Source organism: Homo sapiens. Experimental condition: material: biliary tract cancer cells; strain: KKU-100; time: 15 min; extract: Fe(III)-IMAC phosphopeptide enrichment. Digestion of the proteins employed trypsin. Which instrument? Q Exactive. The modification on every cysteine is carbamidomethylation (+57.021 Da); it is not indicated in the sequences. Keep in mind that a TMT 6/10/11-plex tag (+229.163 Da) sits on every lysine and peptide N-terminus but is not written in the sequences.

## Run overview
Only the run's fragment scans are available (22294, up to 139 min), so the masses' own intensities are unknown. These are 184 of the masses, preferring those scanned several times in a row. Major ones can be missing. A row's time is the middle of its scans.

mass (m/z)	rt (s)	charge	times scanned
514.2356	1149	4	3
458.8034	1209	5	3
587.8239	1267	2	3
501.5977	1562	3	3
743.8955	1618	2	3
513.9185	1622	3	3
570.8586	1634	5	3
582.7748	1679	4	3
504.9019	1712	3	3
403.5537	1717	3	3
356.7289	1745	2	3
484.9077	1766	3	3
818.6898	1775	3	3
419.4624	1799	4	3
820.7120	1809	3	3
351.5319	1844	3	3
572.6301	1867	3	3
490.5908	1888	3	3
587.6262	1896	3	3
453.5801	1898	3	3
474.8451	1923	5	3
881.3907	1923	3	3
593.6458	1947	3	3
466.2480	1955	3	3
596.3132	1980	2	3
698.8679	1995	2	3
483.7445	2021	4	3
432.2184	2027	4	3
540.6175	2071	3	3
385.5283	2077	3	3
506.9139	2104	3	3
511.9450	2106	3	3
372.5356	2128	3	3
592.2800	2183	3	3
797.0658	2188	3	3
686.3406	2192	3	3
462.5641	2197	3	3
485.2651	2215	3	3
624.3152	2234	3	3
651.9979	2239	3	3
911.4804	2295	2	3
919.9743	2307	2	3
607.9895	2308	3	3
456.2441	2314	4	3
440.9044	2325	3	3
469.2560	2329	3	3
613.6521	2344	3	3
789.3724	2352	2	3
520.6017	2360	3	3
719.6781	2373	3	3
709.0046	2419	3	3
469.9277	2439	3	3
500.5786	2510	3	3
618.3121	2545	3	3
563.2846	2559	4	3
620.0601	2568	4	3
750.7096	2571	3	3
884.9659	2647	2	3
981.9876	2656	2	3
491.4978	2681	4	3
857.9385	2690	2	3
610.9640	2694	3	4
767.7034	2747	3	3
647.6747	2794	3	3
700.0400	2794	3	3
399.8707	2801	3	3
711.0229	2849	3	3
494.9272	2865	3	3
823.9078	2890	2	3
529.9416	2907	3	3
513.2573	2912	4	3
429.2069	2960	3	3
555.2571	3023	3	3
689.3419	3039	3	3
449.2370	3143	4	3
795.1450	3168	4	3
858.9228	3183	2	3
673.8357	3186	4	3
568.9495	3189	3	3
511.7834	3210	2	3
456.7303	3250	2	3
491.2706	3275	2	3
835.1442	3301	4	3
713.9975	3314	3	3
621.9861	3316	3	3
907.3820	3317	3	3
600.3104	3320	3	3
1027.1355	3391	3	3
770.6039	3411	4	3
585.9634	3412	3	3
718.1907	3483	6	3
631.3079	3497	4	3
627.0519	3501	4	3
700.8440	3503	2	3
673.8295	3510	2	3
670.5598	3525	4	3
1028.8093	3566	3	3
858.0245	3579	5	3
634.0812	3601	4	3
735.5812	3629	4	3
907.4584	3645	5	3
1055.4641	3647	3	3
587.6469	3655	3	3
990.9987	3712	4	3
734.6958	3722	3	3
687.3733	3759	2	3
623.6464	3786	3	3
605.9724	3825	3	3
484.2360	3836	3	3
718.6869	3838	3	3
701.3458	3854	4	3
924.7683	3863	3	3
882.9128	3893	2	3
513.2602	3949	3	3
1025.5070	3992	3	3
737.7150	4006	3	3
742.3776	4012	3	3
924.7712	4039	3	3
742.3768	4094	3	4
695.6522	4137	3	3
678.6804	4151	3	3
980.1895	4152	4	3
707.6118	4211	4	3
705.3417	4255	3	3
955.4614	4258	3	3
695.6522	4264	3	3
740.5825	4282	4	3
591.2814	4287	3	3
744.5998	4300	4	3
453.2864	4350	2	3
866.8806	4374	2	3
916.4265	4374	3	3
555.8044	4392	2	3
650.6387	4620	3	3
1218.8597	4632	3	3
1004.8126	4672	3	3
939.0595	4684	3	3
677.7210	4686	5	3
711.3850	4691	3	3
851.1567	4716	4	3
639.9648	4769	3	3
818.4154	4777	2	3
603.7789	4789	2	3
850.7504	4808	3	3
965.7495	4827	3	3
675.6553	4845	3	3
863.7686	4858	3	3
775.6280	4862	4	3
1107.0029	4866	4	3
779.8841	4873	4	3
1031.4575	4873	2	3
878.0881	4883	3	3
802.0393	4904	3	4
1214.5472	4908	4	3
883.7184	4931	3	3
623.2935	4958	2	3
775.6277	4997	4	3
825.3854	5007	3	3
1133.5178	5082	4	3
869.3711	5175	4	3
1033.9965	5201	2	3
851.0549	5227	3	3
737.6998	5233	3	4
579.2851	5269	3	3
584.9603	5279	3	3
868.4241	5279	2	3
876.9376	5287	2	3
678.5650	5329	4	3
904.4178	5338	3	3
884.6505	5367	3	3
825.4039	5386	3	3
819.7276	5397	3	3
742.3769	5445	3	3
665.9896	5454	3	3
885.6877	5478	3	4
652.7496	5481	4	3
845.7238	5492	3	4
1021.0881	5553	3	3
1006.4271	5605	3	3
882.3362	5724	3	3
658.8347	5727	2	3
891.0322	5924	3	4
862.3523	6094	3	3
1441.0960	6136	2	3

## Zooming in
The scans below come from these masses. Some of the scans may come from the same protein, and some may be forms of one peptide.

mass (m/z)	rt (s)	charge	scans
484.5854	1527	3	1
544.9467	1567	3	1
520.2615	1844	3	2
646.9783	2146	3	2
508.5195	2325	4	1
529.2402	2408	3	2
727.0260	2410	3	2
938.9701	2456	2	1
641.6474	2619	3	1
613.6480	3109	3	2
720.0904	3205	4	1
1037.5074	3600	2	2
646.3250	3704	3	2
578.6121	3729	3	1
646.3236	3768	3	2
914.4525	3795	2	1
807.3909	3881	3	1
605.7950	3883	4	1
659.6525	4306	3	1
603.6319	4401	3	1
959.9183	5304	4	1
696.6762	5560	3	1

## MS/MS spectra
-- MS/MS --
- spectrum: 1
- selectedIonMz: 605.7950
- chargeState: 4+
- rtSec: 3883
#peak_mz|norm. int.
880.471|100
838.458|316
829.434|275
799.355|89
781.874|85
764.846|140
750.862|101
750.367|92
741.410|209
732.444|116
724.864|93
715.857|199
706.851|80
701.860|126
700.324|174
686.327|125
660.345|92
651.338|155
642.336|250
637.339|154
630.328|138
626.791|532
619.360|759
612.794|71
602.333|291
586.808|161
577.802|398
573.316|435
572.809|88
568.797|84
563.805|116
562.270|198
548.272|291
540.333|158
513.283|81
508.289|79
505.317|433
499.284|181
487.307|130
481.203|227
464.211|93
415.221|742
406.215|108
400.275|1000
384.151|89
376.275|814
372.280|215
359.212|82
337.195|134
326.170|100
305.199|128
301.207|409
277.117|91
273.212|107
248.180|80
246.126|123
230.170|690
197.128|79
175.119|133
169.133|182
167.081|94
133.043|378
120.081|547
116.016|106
Interpretation: EASRSS(ph)PVEFECINEK, 70%; EASRS(ph)SPVEFECINEK, 20%
Assigned peaks for the first candidate: 376.275 is y1 | 505.317 is y2 | 619.360 is y3 | 732.444 is y4 | 359.212 is b1 | 337.195 is b4++ | 464.211 is b6++ | 562.270 is b8++ | 626.791 is b9++ | 700.324 is b10++ | 764.846 is b11++ | 487.307 is y2-H2O | 602.333 is y3-NH3 | 829.434 is b6-H3PO4 | 415.221 is b6-H3PO4++ | 513.283 is b8-H3PO4++ | 577.802 is b9-H3PO4++ | 651.338 is b10-H3PO4++ | 715.857 is b11-H3PO4++ | 169.133 is PV-CO internal | 197.128 is PV internal | 277.117 is EF internal | 326.170 is PVE internal | 120.081 is immonium F | 133.043 is immonium C(cam) | 230.170 is intact tag

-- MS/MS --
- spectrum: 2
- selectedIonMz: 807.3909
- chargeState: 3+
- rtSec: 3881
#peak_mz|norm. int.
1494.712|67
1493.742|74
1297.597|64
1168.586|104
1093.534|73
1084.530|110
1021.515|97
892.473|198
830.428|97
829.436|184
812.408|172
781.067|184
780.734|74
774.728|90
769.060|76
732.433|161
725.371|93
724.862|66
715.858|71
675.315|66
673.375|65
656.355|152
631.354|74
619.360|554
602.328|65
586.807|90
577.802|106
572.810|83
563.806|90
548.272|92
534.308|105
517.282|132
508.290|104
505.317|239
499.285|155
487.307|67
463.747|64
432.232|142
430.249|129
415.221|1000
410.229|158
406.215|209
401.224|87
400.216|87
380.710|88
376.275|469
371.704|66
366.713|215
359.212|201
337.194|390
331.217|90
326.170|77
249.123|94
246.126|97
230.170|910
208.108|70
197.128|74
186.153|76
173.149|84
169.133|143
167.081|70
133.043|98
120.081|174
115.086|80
Interpretation: EASRSS(ph)PVEFECINEK, 85%; EASRS(ph)SPVEFECINEK, 15%
Assigned peaks for the first candidate: 376.275 is y1 | 505.317 is y2 | 619.360 is y3 | 892.473 is y5 | 1021.515 is y6 | 1168.586 is y7 | 1493.742 is y10 | 359.212 is b1 | 430.249 is b2 | 517.282 is b3 | 673.375 is b4 | 337.194 is b4++ | 380.710 is b5++ | 487.307 is y2-H2O | 602.328 is y3-NH3 | 656.355 is b4-NH3 | 371.704 is b5-H2O++ | 829.436 is b6-H3PO4 | 415.221 is b6-H3PO4++ | 463.747 is b7-H3PO4++ | 577.802 is b9-H3PO4++ | 715.858 is b11-H3PO4++ | 331.217 is a1 | 774.728 is parent-H3PO4+++ | 169.133 is PV-CO internal | 197.128 is PV internal | 326.170 is PVE internal | 120.081 is immonium F | 133.043 is immonium C(cam) | 230.170 is intact tag

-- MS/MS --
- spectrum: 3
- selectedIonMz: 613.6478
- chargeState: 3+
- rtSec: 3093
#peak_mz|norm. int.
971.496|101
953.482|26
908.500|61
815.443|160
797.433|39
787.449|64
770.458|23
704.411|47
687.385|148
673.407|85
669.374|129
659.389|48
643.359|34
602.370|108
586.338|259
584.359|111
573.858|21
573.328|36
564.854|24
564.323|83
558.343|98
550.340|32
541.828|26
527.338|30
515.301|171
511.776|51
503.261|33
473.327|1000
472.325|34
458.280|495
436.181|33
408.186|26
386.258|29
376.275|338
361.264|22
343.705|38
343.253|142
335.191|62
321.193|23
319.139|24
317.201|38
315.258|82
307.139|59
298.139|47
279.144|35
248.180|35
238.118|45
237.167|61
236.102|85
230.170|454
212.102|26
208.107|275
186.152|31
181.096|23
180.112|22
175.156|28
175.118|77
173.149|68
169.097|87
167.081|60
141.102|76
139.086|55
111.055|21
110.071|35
Interpretation: IDGATQSS(ph)PAEPK, 80%; IDGATQS(ph)SPAEPK, 20%
Assigned peaks for the first candidate: 376.275 is y1 | 473.327 is y2 | 237.167 is y2++ | 602.370 is y3 | 673.407 is y4 | 770.458 is y5 | 343.253 is b1 | 458.280 is b2 | 515.301 is b3 | 586.338 is b4 | 687.385 is b5 | 815.443 is b6 | 584.359 is y3-H2O | 669.374 is b5-H2O | 797.433 is b6-H2O | 971.496 is b8-H3PO4 | 315.258 is a1 | 558.343 is a4 | 659.389 is a5 | 787.449 is a6 | 141.102 is PA-CO internal | 169.097 is PA internal | 298.139 is PAE internal | 230.170 is intact tag

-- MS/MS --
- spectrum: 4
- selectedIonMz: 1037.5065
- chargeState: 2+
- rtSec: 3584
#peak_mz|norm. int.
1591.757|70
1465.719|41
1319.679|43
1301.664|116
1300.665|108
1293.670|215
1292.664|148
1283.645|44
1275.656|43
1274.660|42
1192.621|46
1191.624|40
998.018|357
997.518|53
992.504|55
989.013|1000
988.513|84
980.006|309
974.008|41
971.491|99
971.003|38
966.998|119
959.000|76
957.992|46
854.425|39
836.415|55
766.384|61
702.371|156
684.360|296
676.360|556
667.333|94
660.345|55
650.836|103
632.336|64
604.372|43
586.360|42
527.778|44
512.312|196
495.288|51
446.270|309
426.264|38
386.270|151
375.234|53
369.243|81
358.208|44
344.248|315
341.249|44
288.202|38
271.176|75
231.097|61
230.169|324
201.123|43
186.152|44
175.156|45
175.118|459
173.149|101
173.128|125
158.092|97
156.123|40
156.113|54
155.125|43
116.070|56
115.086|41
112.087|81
Interpretation: RGS(ph)GDTSISIDTEASIR, 90%; RGSGDT(ph)SISIDTEASIR, 5%
Assigned peaks for the first candidate: 175.118 is y1 | 288.202 is y2 | 375.234 is y3 | 446.270 is y4 | 676.360 is y6 | 1191.624 is y11 | 1292.664 is y12 | 386.270 is b1 | 158.092 is y1-NH3 | 271.176 is y2-NH3 | 358.208 is y3-NH3 | 1274.660 is y12-H2O | 426.264 is b2-NH3 | 512.312 is b3-H3PO4 | 684.360 is b5-H3PO4 | 1300.665 is b11-H3PO4 | 650.836 is b11-H3PO4++ | 988.513 is parent-H3PO4++ | 112.087 is immonium R-NH3 | 230.169 is intact tag | 1192.621 is y11 M+1 | 1275.656 is y12-H2O M+1 | 1293.670 is y12 M+1 | 1301.664 is b11-H3PO4 M+1

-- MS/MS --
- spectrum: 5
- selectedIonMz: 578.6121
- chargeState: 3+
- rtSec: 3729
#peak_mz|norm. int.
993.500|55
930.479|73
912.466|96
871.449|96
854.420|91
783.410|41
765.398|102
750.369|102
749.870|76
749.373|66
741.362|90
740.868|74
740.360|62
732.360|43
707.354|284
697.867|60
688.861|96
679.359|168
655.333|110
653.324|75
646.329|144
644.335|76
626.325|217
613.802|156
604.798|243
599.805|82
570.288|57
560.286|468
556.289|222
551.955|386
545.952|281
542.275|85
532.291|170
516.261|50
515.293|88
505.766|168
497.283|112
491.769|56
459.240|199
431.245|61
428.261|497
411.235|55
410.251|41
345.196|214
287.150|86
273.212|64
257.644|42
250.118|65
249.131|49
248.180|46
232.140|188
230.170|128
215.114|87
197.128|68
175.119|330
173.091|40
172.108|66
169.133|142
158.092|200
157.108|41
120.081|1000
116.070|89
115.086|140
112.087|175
Interpretation: DNTFFRES(ph)PVGR, 99%
Assigned peaks: 175.119 is y1 | 232.140 is y2 | 428.261 is y4 | 345.196 is b1 | 459.240 is b2 | 560.286 is b3 | 707.354 is b4 | 854.420 is b5 | 505.766 is b6++ | 570.288 is b7++ | 157.108 is y1-H2O | 158.092 is y1-NH3 | 215.114 is y2-NH3 | 410.251 is y4-H2O | 411.235 is y4-NH3 | 497.283 is y5-H3PO4 | 626.325 is y6-H3PO4 | 646.329 is y11-H3PO4++ | 542.275 is b3-H2O | 993.500 is b6-NH3 | 604.798 is b8-H3PO4++ | 653.324 is b9-H3PO4++ | 431.245 is a2 | 532.291 is a3 | 679.359 is a4 | 545.952 is parent-H3PO4+++ | 169.133 is PV-CO internal | 197.128 is PV internal | 112.087 is immonium R-NH3 | 120.081 is immonium F | 230.170 is intact tag

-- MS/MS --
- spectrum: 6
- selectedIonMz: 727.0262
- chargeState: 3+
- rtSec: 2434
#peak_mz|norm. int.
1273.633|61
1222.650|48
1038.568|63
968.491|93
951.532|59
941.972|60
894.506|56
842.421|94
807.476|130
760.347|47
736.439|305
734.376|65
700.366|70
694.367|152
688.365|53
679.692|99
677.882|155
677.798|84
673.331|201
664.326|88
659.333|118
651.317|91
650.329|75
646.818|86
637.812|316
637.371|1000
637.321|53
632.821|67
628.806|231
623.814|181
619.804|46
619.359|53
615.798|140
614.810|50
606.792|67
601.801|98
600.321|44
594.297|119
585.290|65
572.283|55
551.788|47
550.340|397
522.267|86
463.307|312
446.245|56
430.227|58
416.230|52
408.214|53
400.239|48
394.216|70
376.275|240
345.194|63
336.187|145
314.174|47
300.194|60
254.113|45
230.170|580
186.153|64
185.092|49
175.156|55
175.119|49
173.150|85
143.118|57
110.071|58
Interpretation: T(ph)SRDTSPSSGSAVSSSK, 45%; TS(ph)RDTSPSSGSAVSSSK, 25%; TSRDTS(ph)PSSGSAVSSSK, 20%
Assigned peaks for the first candidate: 376.275 is y1 | 463.307 is y2 | 550.340 is y3 | 637.371 is y4 | 736.439 is y5 | 807.476 is y6 | 894.506 is y7 | 951.532 is y8 | 1038.568 is y9 | 1222.650 is y11 | 619.359 is y4-H2O | 400.239 is b2-H3PO4 | 336.187 is b4-H3PO4++ | 430.227 is b6-H3PO4++ | 522.267 is b8-H3PO4++ | 594.297 is b10-H3PO4++ | 637.812 is b11-H3PO4++ | 677.798 is b11-H2O++ | 673.331 is b12-H3PO4++ | 694.367 is parent-H3PO4+++ | 185.092 is SP internal | 230.170 is intact tag

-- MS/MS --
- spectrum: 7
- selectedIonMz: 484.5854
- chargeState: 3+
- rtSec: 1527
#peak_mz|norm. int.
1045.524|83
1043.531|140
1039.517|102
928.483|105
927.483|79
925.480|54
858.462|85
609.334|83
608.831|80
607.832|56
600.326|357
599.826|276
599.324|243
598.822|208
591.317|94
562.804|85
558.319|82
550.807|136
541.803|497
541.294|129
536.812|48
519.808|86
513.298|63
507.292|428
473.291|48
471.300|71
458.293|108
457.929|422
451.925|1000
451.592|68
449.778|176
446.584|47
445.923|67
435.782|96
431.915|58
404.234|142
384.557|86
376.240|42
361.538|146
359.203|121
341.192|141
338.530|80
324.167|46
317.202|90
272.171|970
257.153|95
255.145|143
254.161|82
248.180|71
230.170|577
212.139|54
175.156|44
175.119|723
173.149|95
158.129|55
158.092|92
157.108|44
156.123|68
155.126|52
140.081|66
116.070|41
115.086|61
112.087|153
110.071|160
Interpretation: SSHKDS(ph)PR, 99%
Assigned peaks: 175.119 is y1 | 272.171 is y2 | 317.202 is b1 | 404.234 is b2 | 541.294 is b3 | 449.778 is b4++ | 507.292 is b5++ | 157.108 is y1-H2O | 158.092 is y1-NH3 | 254.161 is y2-H2O | 255.145 is y2-NH3 | 341.192 is y3-H3PO4 | 541.803 is b6-H3PO4++ | 376.240 is a2 | 513.298 is a3 | 451.925 is parent-H3PO4+++ | 473.291 is KD internal | 110.071 is immonium H | 112.087 is immonium R-NH3 | 230.170 is intact tag

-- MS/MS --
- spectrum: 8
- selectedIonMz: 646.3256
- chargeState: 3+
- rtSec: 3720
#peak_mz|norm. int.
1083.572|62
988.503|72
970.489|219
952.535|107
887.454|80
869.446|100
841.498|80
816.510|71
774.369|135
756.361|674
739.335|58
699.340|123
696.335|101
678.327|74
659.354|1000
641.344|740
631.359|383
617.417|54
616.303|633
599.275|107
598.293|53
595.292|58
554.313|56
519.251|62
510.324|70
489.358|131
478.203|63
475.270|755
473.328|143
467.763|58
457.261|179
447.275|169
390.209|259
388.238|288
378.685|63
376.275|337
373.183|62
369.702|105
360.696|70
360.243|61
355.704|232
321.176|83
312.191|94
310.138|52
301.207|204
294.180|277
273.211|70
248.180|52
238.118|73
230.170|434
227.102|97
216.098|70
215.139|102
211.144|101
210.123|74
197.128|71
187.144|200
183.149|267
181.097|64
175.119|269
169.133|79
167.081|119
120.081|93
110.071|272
Interpretation: ASSPSPLTIGT(ph)PESQR, 70%; ASSPS(ph)PLTIGTPESQR, 15%; ASSPSPLT(ph)IGTPESQR, 10%
Assigned peaks for the first candidate: 175.119 is y1 | 390.209 is y3 | 519.251 is y4 | 616.303 is y5 | 301.207 is b1 | 388.238 is b2 | 475.270 is b3 | 659.354 is b5 | 373.183 is y3-NH3 | 598.293 is y5-H2O | 599.275 is y5-NH3 | 699.340 is y6-H3PO4 | 756.361 is y7-H3PO4 | 378.685 is y7-H3PO4++ | 869.446 is y8-H3PO4 | 970.489 is y9-H3PO4 | 1083.572 is y10-H3PO4 | 457.261 is b3-H2O | 554.313 is b4-H2O | 641.344 is b5-H2O | 952.535 is b8-H2O | 273.211 is a1 | 360.243 is a2 | 447.275 is a3 | 631.359 is a5 | 183.149 is PL-CO internal | 187.144 is LT-CO internal | 197.128 is LT-H2O internal | 211.144 is PL internal | 215.139 is LT internal | 216.098 is SQ internal | 227.102 is PE internal | 294.180 is PLT-H2O internal | 312.191 is PLT internal | 230.170 is intact tag

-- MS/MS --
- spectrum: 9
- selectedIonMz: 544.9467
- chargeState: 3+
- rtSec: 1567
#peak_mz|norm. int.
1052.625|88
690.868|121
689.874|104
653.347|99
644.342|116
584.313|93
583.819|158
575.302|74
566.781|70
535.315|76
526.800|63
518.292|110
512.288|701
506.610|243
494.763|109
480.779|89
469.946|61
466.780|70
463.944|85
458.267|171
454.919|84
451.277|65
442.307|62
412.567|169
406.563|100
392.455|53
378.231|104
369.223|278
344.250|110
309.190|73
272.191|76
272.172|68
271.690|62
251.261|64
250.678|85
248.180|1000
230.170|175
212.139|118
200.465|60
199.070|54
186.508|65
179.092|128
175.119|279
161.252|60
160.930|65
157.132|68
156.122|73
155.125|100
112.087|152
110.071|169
Interpretation: no reliable match

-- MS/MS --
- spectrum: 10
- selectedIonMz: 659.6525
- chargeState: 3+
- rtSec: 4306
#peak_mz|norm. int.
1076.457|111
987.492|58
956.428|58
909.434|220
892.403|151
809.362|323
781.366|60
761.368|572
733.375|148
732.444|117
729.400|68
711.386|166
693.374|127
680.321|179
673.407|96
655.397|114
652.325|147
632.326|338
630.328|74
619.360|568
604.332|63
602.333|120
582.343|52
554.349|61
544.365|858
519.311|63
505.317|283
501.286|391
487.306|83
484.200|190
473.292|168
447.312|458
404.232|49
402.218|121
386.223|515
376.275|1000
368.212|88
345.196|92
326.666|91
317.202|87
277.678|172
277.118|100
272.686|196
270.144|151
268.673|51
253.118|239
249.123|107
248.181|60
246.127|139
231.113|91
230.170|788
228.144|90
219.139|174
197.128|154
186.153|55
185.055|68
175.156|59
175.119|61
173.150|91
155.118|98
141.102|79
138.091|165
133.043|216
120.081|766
Against scan 2, the neutral mass is about 443.22 Da lighter. Recurring here: that scan's y1, y2 and y3.
Interpretation: SS(ph)PVEFECINEK, 99%
Assigned peaks: 376.275 is y1 | 505.317 is y2 | 619.360 is y3 | 732.444 is y4 | 317.202 is b1 | 484.200 is b2 | 680.321 is b4 | 809.362 is b5 | 956.428 is b6 | 487.306 is y2-H2O | 602.333 is y3-NH3 | 386.223 is b2-H3PO4 | 582.343 is b4-H3PO4 | 711.386 is b5-H3PO4 | 987.492 is b7-H3PO4 | 652.325 is a4 | 781.366 is a5 | 120.081 is immonium F | 133.043 is immonium C(cam) | 230.170 is intact tag

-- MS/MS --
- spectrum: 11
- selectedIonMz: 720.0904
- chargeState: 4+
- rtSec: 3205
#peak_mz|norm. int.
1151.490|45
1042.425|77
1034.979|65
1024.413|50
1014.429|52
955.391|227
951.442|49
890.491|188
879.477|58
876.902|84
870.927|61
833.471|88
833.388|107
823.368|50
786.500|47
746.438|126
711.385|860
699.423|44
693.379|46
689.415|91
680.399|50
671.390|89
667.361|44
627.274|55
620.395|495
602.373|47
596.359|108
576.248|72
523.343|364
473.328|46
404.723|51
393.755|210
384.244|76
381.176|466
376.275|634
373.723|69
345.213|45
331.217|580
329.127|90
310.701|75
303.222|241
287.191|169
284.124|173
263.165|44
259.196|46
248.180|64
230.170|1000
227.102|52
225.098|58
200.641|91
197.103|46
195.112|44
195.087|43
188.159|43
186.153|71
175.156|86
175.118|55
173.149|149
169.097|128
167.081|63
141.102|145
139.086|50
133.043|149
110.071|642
Interpretation: TPPADPACPEREDSHGSGS(ph)PFK, 99%
Assigned peaks: 376.275 is y1 | 523.343 is y2 | 620.395 is y3 | 310.701 is y3++ | 331.217 is b1 | 596.359 is b4 | 711.385 is b5 | 879.477 is b7 | 833.388 is b13++ | 876.902 is b14++ | 689.415 is y4-H3PO4 | 345.213 is y4-H3PO4++ | 746.438 is y5-H3PO4 | 373.723 is y5-H3PO4++ | 833.471 is y6-H3PO4 | 890.491 is y7-H3PO4 | 870.927 is y14-H3PO4++ | 1034.979 is y17-H3PO4++ | 693.379 is b5-H2O | 303.222 is a1 | 141.102 is PA-CO internal | 169.097 is PA internal | 195.087 is HG internal | 195.112 is PP internal | 197.103 is SH-CO internal | 225.098 is SH internal | 227.102 is PE internal | 284.124 is PAD internal | 329.127 is PAC internal | 381.176 is PPAD internal | 627.274 is PERED internal | 110.071 is immonium H | 133.043 is immonium C(cam) | 230.170 is intact tag

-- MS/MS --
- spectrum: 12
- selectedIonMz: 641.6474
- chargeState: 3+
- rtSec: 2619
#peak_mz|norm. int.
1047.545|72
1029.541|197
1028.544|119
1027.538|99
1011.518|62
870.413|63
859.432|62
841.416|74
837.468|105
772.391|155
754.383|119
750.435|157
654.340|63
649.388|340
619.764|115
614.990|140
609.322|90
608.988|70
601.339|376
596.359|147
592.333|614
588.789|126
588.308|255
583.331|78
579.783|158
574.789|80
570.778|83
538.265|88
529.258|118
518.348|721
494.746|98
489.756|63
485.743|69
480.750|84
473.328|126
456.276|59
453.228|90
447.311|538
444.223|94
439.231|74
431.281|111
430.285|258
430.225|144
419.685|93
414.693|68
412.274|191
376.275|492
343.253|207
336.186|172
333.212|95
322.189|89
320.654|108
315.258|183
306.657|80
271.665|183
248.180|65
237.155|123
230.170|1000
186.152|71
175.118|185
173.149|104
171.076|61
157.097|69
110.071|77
Interpretation: SRS(ph)ESETSTMAAK, 98%
Assigned peaks: 376.275 is y1 | 447.311 is y2 | 518.348 is y3 | 649.388 is y4 | 750.435 is y5 | 837.468 is y6 | 237.155 is b2++ | 320.654 is b3++ | 430.285 is y2-NH3 | 456.276 is b2-NH3 | 271.665 is b3-H3PO4++ | 336.186 is b4-H3PO4++ | 419.685 is b5-H2O++ | 444.223 is b6-H3PO4++ | 494.746 is b7-H3PO4++ | 538.265 is b8-H3PO4++ | 588.789 is b9-H3PO4++ | 608.988 is parent-H3PO4+++ | 230.170 is intact tag | 609.322 is parent-H3PO4+++ M+1

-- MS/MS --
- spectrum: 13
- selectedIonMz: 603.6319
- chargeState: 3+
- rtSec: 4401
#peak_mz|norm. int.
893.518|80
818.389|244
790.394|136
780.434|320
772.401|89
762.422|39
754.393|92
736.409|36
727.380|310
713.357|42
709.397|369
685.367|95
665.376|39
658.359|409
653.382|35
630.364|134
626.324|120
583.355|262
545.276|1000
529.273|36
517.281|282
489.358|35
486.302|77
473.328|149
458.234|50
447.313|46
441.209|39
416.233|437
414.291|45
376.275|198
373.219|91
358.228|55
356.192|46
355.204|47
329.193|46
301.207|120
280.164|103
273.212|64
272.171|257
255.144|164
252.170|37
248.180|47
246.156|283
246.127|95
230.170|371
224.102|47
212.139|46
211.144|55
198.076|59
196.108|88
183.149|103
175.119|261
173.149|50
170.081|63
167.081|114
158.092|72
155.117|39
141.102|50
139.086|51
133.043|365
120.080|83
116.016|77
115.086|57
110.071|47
Interpretation: ADEICIAGS(ph)PLTPR, 99%
Assigned peaks: 175.119 is y1 | 272.171 is y2 | 373.219 is y3 | 486.302 is y4 | 583.355 is y5 | 301.207 is b1 | 416.233 is b2 | 545.276 is b3 | 658.359 is b4 | 818.389 is b5 | 158.092 is y1-NH3 | 255.144 is y2-NH3 | 356.192 is y3-NH3 | 709.397 is y7-H3PO4 | 780.434 is y8-H3PO4 | 893.518 is y9-H3PO4 | 273.212 is a1 | 517.281 is a3 | 630.364 is a4 | 790.394 is a5 | 183.149 is PL-CO internal | 211.144 is PL internal | 133.043 is immonium C(cam) | 230.170 is intact tag

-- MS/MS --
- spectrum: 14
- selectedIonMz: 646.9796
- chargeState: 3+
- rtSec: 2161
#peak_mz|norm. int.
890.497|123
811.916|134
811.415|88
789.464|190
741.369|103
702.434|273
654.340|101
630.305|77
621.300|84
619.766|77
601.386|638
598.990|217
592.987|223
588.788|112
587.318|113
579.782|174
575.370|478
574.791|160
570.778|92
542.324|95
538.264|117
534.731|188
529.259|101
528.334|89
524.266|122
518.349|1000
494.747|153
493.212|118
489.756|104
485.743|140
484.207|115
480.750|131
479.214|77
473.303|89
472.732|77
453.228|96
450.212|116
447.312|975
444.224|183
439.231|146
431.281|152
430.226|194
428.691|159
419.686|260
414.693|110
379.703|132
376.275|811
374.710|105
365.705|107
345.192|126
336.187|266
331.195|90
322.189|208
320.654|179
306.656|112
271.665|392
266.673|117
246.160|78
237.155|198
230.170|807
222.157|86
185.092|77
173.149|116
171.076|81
Against scan 12, this peptide measures about 16.00 Da heavier. Shared peaks include that scan's b2++, b3++, y1, y2 and y3.
Interpretation: SRS(ph)ESETSTM(ox)AAK, 98%
Assigned peaks: 376.275 is y1 | 447.312 is y2 | 518.349 is y3 | 473.303 is b2 | 237.155 is b2++ | 320.654 is b3++ | 428.691 is b5++ | 493.212 is b6++ | 601.386 is y4-CH4SO | 702.434 is y5-CH4SO | 374.710 is y5-H2O++ | 789.464 is y6-CH4SO | 542.324 is b3-H3PO4 | 271.665 is b3-H3PO4++ | 336.187 is b4-H3PO4++ | 379.703 is b5-H3PO4++ | 419.686 is b5-H2O++ | 444.224 is b6-H3PO4++ | 484.207 is b6-H2O++ | 494.747 is b7-H3PO4++ | 534.731 is b7-H2O++ | 538.264 is b8-H3PO4++ | 588.788 is b9-H3PO4++ | 230.170 is intact tag

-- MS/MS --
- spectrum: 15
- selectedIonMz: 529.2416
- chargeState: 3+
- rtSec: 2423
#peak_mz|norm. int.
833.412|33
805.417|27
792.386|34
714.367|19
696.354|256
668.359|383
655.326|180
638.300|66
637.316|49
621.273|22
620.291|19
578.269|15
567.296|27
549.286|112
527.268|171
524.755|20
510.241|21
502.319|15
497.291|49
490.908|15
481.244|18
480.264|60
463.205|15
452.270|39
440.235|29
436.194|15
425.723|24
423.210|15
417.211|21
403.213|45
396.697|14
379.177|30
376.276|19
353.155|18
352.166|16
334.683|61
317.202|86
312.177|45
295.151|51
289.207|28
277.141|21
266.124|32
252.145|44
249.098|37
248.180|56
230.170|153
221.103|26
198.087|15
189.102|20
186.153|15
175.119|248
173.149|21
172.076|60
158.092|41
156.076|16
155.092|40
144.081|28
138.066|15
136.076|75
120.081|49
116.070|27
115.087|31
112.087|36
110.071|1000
Interpretation: SYS(ph)FHQSQHR, 99%
Assigned peaks: 175.119 is y1 | 312.177 is y2 | 440.235 is y3 | 527.268 is y4 | 655.326 is y5 | 792.386 is y6 | 396.697 is y6++ | 317.202 is b1 | 480.264 is b2 | 158.092 is y1-NH3 | 295.151 is y2-NH3 | 423.210 is y3-NH3 | 510.241 is y4-NH3 | 637.316 is y5-H2O | 638.300 is y5-NH3 | 549.286 is b3-H3PO4 | 696.354 is b4-H3PO4 | 833.412 is b5-H3PO4 | 417.211 is b5-H3PO4++ | 481.244 is b6-H3PO4++ | 524.755 is b7-H3PO4++ | 289.207 is a1 | 452.270 is a2 | 266.124 is HQ internal | 353.155 is HQS internal | 110.071 is immonium H | 112.087 is immonium R-NH3 | 120.081 is immonium F | 136.076 is immonium Y | 230.170 is intact tag

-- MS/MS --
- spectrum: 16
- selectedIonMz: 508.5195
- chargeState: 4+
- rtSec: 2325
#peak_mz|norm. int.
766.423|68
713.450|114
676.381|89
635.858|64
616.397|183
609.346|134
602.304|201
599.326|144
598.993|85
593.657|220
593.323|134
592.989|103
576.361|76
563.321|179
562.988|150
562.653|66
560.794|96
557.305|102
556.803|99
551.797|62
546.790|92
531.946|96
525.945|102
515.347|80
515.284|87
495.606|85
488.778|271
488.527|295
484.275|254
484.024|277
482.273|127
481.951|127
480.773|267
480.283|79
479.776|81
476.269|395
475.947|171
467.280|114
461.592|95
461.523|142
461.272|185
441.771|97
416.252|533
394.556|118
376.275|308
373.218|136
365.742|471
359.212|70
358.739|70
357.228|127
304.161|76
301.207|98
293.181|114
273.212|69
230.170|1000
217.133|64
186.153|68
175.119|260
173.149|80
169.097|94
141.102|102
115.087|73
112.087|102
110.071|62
Interpretation: EKDECT(ph)PTRK, 99%
Assigned peaks: 376.275 is y1 | 365.742 is y4++ | 359.212 is b1 | 358.739 is b2++ | 416.252 is b3++ | 480.773 is b4++ | 515.347 is y2-NH3 | 616.397 is y3-NH3 | 713.450 is y4-NH3 | 357.228 is y4-NH3++ | 551.797 is y7-H3PO4++ | 602.304 is b6-H3PO4++ | 484.024 is parent-H3PO4++++ | 112.087 is immonium R-NH3 | 230.170 is intact tag | 484.275 is parent-H3PO4++++ M+1

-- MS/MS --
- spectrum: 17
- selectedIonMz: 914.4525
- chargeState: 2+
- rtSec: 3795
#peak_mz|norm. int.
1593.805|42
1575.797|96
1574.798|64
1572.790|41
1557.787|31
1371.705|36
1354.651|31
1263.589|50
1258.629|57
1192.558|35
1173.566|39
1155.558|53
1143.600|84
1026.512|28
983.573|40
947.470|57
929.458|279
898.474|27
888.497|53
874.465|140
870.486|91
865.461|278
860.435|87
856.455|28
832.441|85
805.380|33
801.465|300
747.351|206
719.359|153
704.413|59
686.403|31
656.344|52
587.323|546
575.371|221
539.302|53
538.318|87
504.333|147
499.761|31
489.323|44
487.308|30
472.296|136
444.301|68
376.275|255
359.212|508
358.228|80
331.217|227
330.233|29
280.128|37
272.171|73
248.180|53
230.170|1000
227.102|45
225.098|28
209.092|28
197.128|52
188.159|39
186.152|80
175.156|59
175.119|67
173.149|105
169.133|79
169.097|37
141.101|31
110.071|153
Interpretation: EIDCLS(ph)PEAQK, 99%
Assigned peaks: 376.275 is y1 | 504.333 is y2 | 575.371 is y3 | 704.413 is y4 | 801.465 is y5 | 359.212 is b1 | 472.296 is b2 | 587.323 is b3 | 747.351 is b4 | 860.435 is b5 | 487.308 is y2-NH3 | 686.403 is y4-H2O | 870.486 is y6-H3PO4 | 983.573 is y7-H3PO4 | 1143.600 is y8-H3PO4 | 1258.629 is y9-H3PO4 | 1371.705 is y10-H3PO4 | 929.458 is b6-H3PO4 | 1026.512 is b7-H3PO4 | 1155.558 is b8-H3PO4 | 1354.651 is b10-H3PO4 | 331.217 is a1 | 444.301 is a2 | 719.359 is a4 | 832.441 is a5 | 865.461 is parent-H3PO4++ | 209.092 is PE-H2O internal | 227.102 is PE internal | 230.170 is intact tag

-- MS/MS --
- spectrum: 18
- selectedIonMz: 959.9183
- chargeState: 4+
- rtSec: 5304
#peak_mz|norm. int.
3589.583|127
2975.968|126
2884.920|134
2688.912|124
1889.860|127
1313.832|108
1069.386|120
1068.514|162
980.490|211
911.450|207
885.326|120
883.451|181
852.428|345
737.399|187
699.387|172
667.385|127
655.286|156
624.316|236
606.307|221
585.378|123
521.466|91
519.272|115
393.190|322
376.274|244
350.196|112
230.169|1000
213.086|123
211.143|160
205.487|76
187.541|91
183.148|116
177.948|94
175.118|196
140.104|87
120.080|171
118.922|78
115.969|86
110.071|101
Interpretation: GYSSLDQSPDEKPLVALDT(ph)DS(ph)DDDFDMSR, 55%; GYSSLDQS(ph)PDEKPLVALDTDS(ph)DDDFDMSR, 35%
Assigned peaks for the first candidate: 175.118 is y1 | 393.190 is y3 | 655.286 is y5 | 624.316 is b4 | 737.399 is b5 | 852.428 is b6 | 980.490 is b7 | 883.451 is b12++ | 1069.386 is y9-H3PO4 | 519.272 is b3-H2O | 606.307 is b4-H2O | 699.387 is PDEK internal | 120.080 is immonium F | 230.169 is intact tag

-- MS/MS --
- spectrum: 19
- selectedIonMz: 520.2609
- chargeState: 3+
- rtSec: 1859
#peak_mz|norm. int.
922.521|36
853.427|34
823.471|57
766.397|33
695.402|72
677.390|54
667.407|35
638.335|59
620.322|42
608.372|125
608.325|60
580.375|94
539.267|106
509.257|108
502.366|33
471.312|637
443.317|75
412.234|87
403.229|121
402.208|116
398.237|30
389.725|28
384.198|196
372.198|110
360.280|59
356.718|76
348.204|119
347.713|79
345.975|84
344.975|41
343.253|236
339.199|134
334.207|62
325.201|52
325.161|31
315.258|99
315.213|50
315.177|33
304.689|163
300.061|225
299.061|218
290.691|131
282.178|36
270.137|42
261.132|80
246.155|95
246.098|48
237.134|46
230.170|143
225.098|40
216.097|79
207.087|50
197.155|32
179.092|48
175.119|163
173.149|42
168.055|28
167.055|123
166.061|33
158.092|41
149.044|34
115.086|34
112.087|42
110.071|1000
Interpretation: LQHSQVHS(ph)SAR, 65%; LQHSQVHSS(ph)AR, 35%
Assigned peaks for the first candidate: 175.119 is y1 | 246.155 is y2 | 343.253 is b1 | 471.312 is b2 | 608.372 is b3 | 304.689 is b3++ | 695.402 is b4 | 348.204 is b4++ | 412.234 is b5++ | 922.521 is b6 | 158.092 is y1-NH3 | 315.177 is y3-H2O | 402.208 is y4-H3PO4 | 539.267 is y5-H3PO4 | 270.137 is y5-H3PO4++ | 638.335 is y6-H3PO4 | 766.397 is y7-H3PO4 | 853.427 is y8-H3PO4 | 677.390 is b4-H2O | 339.199 is b4-H2O++ | 403.229 is b5-H2O++ | 608.325 is b9-H3PO4++ | 315.258 is a1 | 443.317 is a2 | 580.375 is a3 | 667.407 is a4 | 207.087 is HS-H2O internal | 216.097 is SQ internal | 225.098 is HS internal | 237.134 is VH internal | 110.071 is immonium H | 112.087 is immonium R-NH3 | 230.170 is intact tag

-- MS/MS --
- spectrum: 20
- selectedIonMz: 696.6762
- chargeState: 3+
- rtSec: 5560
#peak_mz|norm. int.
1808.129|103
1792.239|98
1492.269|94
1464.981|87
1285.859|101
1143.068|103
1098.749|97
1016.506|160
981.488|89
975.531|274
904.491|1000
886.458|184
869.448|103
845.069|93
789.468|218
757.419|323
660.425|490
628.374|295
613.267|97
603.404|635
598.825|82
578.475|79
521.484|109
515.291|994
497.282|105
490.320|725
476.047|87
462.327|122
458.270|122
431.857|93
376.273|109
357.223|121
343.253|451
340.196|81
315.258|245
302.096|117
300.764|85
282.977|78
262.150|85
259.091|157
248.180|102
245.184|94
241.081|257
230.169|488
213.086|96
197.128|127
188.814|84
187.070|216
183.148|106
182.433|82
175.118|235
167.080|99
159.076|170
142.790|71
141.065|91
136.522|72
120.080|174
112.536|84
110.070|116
Interpretation: IFLGEDAEEEIGTLS(ph)R, 75%; IFLGEDAEEEIGT(ph)LSR, 25%
Assigned peaks for the first candidate: 175.118 is y1 | 613.267 is y5 | 343.253 is b1 | 490.320 is b2 | 603.404 is b3 | 660.425 is b4 | 789.468 is b5 | 904.491 is b6 | 975.531 is b7 | 357.223 is y3-H3PO4 | 458.270 is y4-H3PO4 | 515.291 is y5-H3PO4 | 628.374 is y6-H3PO4 | 757.419 is y7-H3PO4 | 886.458 is y8-H3PO4 | 315.258 is a1 | 462.327 is a2 | 141.065 is GT-H2O internal | 159.076 is GT internal | 187.070 is GE internal | 241.081 is EE-H2O internal | 259.091 is EE internal | 302.096 is GED internal | 120.080 is immonium F | 230.169 is intact tag

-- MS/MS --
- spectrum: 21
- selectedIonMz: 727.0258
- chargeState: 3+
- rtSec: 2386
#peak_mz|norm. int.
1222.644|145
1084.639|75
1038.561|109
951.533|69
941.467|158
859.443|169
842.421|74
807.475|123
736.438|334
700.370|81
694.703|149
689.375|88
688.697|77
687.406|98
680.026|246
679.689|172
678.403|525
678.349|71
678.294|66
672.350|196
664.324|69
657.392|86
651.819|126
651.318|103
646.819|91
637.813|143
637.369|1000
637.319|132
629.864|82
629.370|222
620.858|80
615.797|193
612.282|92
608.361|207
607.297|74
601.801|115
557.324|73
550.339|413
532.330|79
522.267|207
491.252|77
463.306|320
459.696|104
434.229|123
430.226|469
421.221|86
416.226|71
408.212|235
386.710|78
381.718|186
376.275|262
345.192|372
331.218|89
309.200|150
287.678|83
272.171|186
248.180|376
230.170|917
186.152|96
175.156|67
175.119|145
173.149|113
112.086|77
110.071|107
Interpretation: TSRDT(ph)SPSSGSAVSSSK, 55%; TSRDTS(ph)PSSGSAVSSSK, 45%
Assigned peaks for the first candidate: 376.275 is y1 | 463.306 is y2 | 550.339 is y3 | 637.369 is y4 | 736.438 is y5 | 807.475 is y6 | 951.533 is y8 | 1038.561 is y9 | 1222.644 is y11 | 331.218 is b1 | 287.678 is b3++ | 689.375 is b4 | 345.192 is b4++ | 532.330 is y3-H2O | 557.324 is b3-NH3 | 672.350 is b4-NH3 | 386.710 is b5-H3PO4++ | 859.443 is b6-H3PO4 | 430.226 is b6-H3PO4++ | 522.267 is b8-H3PO4++ | 637.813 is b11-H3PO4++ | 112.086 is immonium R-NH3 | 230.170 is intact tag

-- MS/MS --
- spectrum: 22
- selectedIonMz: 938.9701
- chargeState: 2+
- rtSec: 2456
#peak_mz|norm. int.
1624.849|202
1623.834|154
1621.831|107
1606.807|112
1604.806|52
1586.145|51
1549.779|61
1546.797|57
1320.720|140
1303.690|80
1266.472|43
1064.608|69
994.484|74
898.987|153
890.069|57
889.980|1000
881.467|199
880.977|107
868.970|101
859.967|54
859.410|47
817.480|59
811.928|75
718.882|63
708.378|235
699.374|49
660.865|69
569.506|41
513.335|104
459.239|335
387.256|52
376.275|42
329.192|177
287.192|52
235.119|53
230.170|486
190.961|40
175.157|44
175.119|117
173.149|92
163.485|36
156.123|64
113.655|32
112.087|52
Interpretation: no peptide assigned

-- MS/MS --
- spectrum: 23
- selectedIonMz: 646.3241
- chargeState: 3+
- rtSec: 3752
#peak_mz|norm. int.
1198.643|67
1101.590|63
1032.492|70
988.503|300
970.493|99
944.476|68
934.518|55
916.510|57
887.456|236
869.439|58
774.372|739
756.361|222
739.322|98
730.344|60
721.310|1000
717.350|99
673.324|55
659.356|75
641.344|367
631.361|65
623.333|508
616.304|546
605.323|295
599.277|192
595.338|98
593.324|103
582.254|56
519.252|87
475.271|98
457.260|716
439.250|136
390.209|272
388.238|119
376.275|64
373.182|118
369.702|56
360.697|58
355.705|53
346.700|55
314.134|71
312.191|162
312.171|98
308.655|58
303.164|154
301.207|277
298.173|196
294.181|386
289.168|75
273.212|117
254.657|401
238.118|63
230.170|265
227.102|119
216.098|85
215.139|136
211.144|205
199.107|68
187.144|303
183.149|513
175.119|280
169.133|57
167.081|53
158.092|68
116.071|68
Interpretation: ASS(ph)PSPLTIGTPESQR, 75%; ASSPS(ph)PLTIGTPESQR, 25%
Assigned peaks for the first candidate: 175.119 is y1 | 390.209 is y3 | 519.252 is y4 | 616.304 is y5 | 308.655 is y5++ | 717.350 is y6 | 774.372 is y7 | 887.456 is y8 | 988.503 is y9 | 1101.590 is y10 | 1198.643 is y11 | 301.207 is b1 | 388.238 is b2 | 739.322 is b5 | 158.092 is y1-NH3 | 373.182 is y3-NH3 | 599.277 is y5-NH3 | 756.361 is y7-H2O | 869.439 is y8-H2O | 970.493 is y9-H2O | 457.260 is b3-H3PO4 | 641.344 is b5-H3PO4 | 721.310 is b5-H2O | 1032.492 is b8-H2O | 273.212 is a1 | 183.149 is PL-CO internal | 187.144 is LT-CO internal | 199.107 is TP internal | 211.144 is PL internal | 215.139 is LT internal | 216.098 is SQ internal | 227.102 is PE internal | 294.181 is PLT-H2O internal | 298.173 is SPL internal | 312.191 is PLT internal | 314.134 is PES internal | 230.170 is intact tag

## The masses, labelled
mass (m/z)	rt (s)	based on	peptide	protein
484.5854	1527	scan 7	SSHKDS(ph)PR	U2SURP
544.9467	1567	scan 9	not assigned	-
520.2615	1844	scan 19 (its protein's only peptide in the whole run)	LQHSQVHS(ph)SAR (site uncertain)	SPRY2 (rests on one peptide)
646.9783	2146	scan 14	SRS(ph)ESETSTM(ox)AAK	ARK2N
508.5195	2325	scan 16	EKDECT(ph)PTRK	U2SURP
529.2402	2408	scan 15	SYS(ph)FHQSQHR	PPHLN1
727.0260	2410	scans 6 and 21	TSRDT(ph)SPSSGSAVSSSK (site uncertain)	PPHLN1
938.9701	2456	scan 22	not assigned	-
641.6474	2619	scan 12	SRS(ph)ESETSTMAAK	ARK2N
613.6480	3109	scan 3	IDGATQSS(ph)PAEPK (site uncertain)	LRRFIP1
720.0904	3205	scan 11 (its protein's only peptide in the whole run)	TPPADPACPEREDSHGSGS(ph)PFK	LBHD1 (rests on one peptide)
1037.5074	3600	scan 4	RGS(ph)GDTSISIDTEASIR (site uncertain)	LRRFIP1
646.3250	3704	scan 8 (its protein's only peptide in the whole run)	ASSPSPLTIGT(ph)PESQR (site uncertain)	DCP1A (rests on one peptide)
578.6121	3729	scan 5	DNTFFRES(ph)PVGR	PPHLN1
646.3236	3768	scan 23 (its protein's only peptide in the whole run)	ASS(ph)PSPLTIGTPESQR (site uncertain)	DCP1A (rests on one peptide)
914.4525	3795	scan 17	EIDCLS(ph)PEAQK	LRRFIP1
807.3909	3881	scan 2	EASRSS(ph)PVEFECINEK (site uncertain)	CPNE3
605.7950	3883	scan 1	EASRSS(ph)PVEFECINEK (site uncertain)	CPNE3
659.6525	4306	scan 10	SS(ph)PVEFECINEK	CPNE3
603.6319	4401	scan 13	ADEICIAGS(ph)PLTPR	RBL2
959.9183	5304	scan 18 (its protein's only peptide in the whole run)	GYSSLDQSPDEKPLVALDT(ph)DS(ph)DDDFDMSR (site uncertain)	FAM219A (rests on one peptide)
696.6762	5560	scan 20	IFLGEDAEEEIGTLS(ph)R (site uncertain)	RBL2

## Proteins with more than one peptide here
- Scans 1, 2 and 10: 2 peptides of Copine-3 (CPNE3, O75131). These scans cover residues 238-253 of its 537 residues.
- Scans 3, 4 and 17: 3 peptides of Leucine-rich repeat flightless-interacting protein 1 (LRRFIP1, Q32MZ4). These scans cover residues 11-21, 118-134 and 707-719 of its 808 residues.
- Scans 5, 6, 15 and 21: 3 peptides of Periphilin-1 (PPHLN1, Q8NEY8). These scans cover residues 126-137, 161-170 and 200-216 of its 458 residues.
- Scans 7 and 16: 2 peptides of U2 snRNP-associated SURP motif-containing protein (U2SURP, O15042). These scans cover residues 914-923 and 969-976 of its 1029 residues.
- Scans 13 and 20: 2 peptides of Retinoblastoma-like protein 2 (RBL2, Q08999). These scans cover residues 352-367 and 631-644 of its 1139 residues.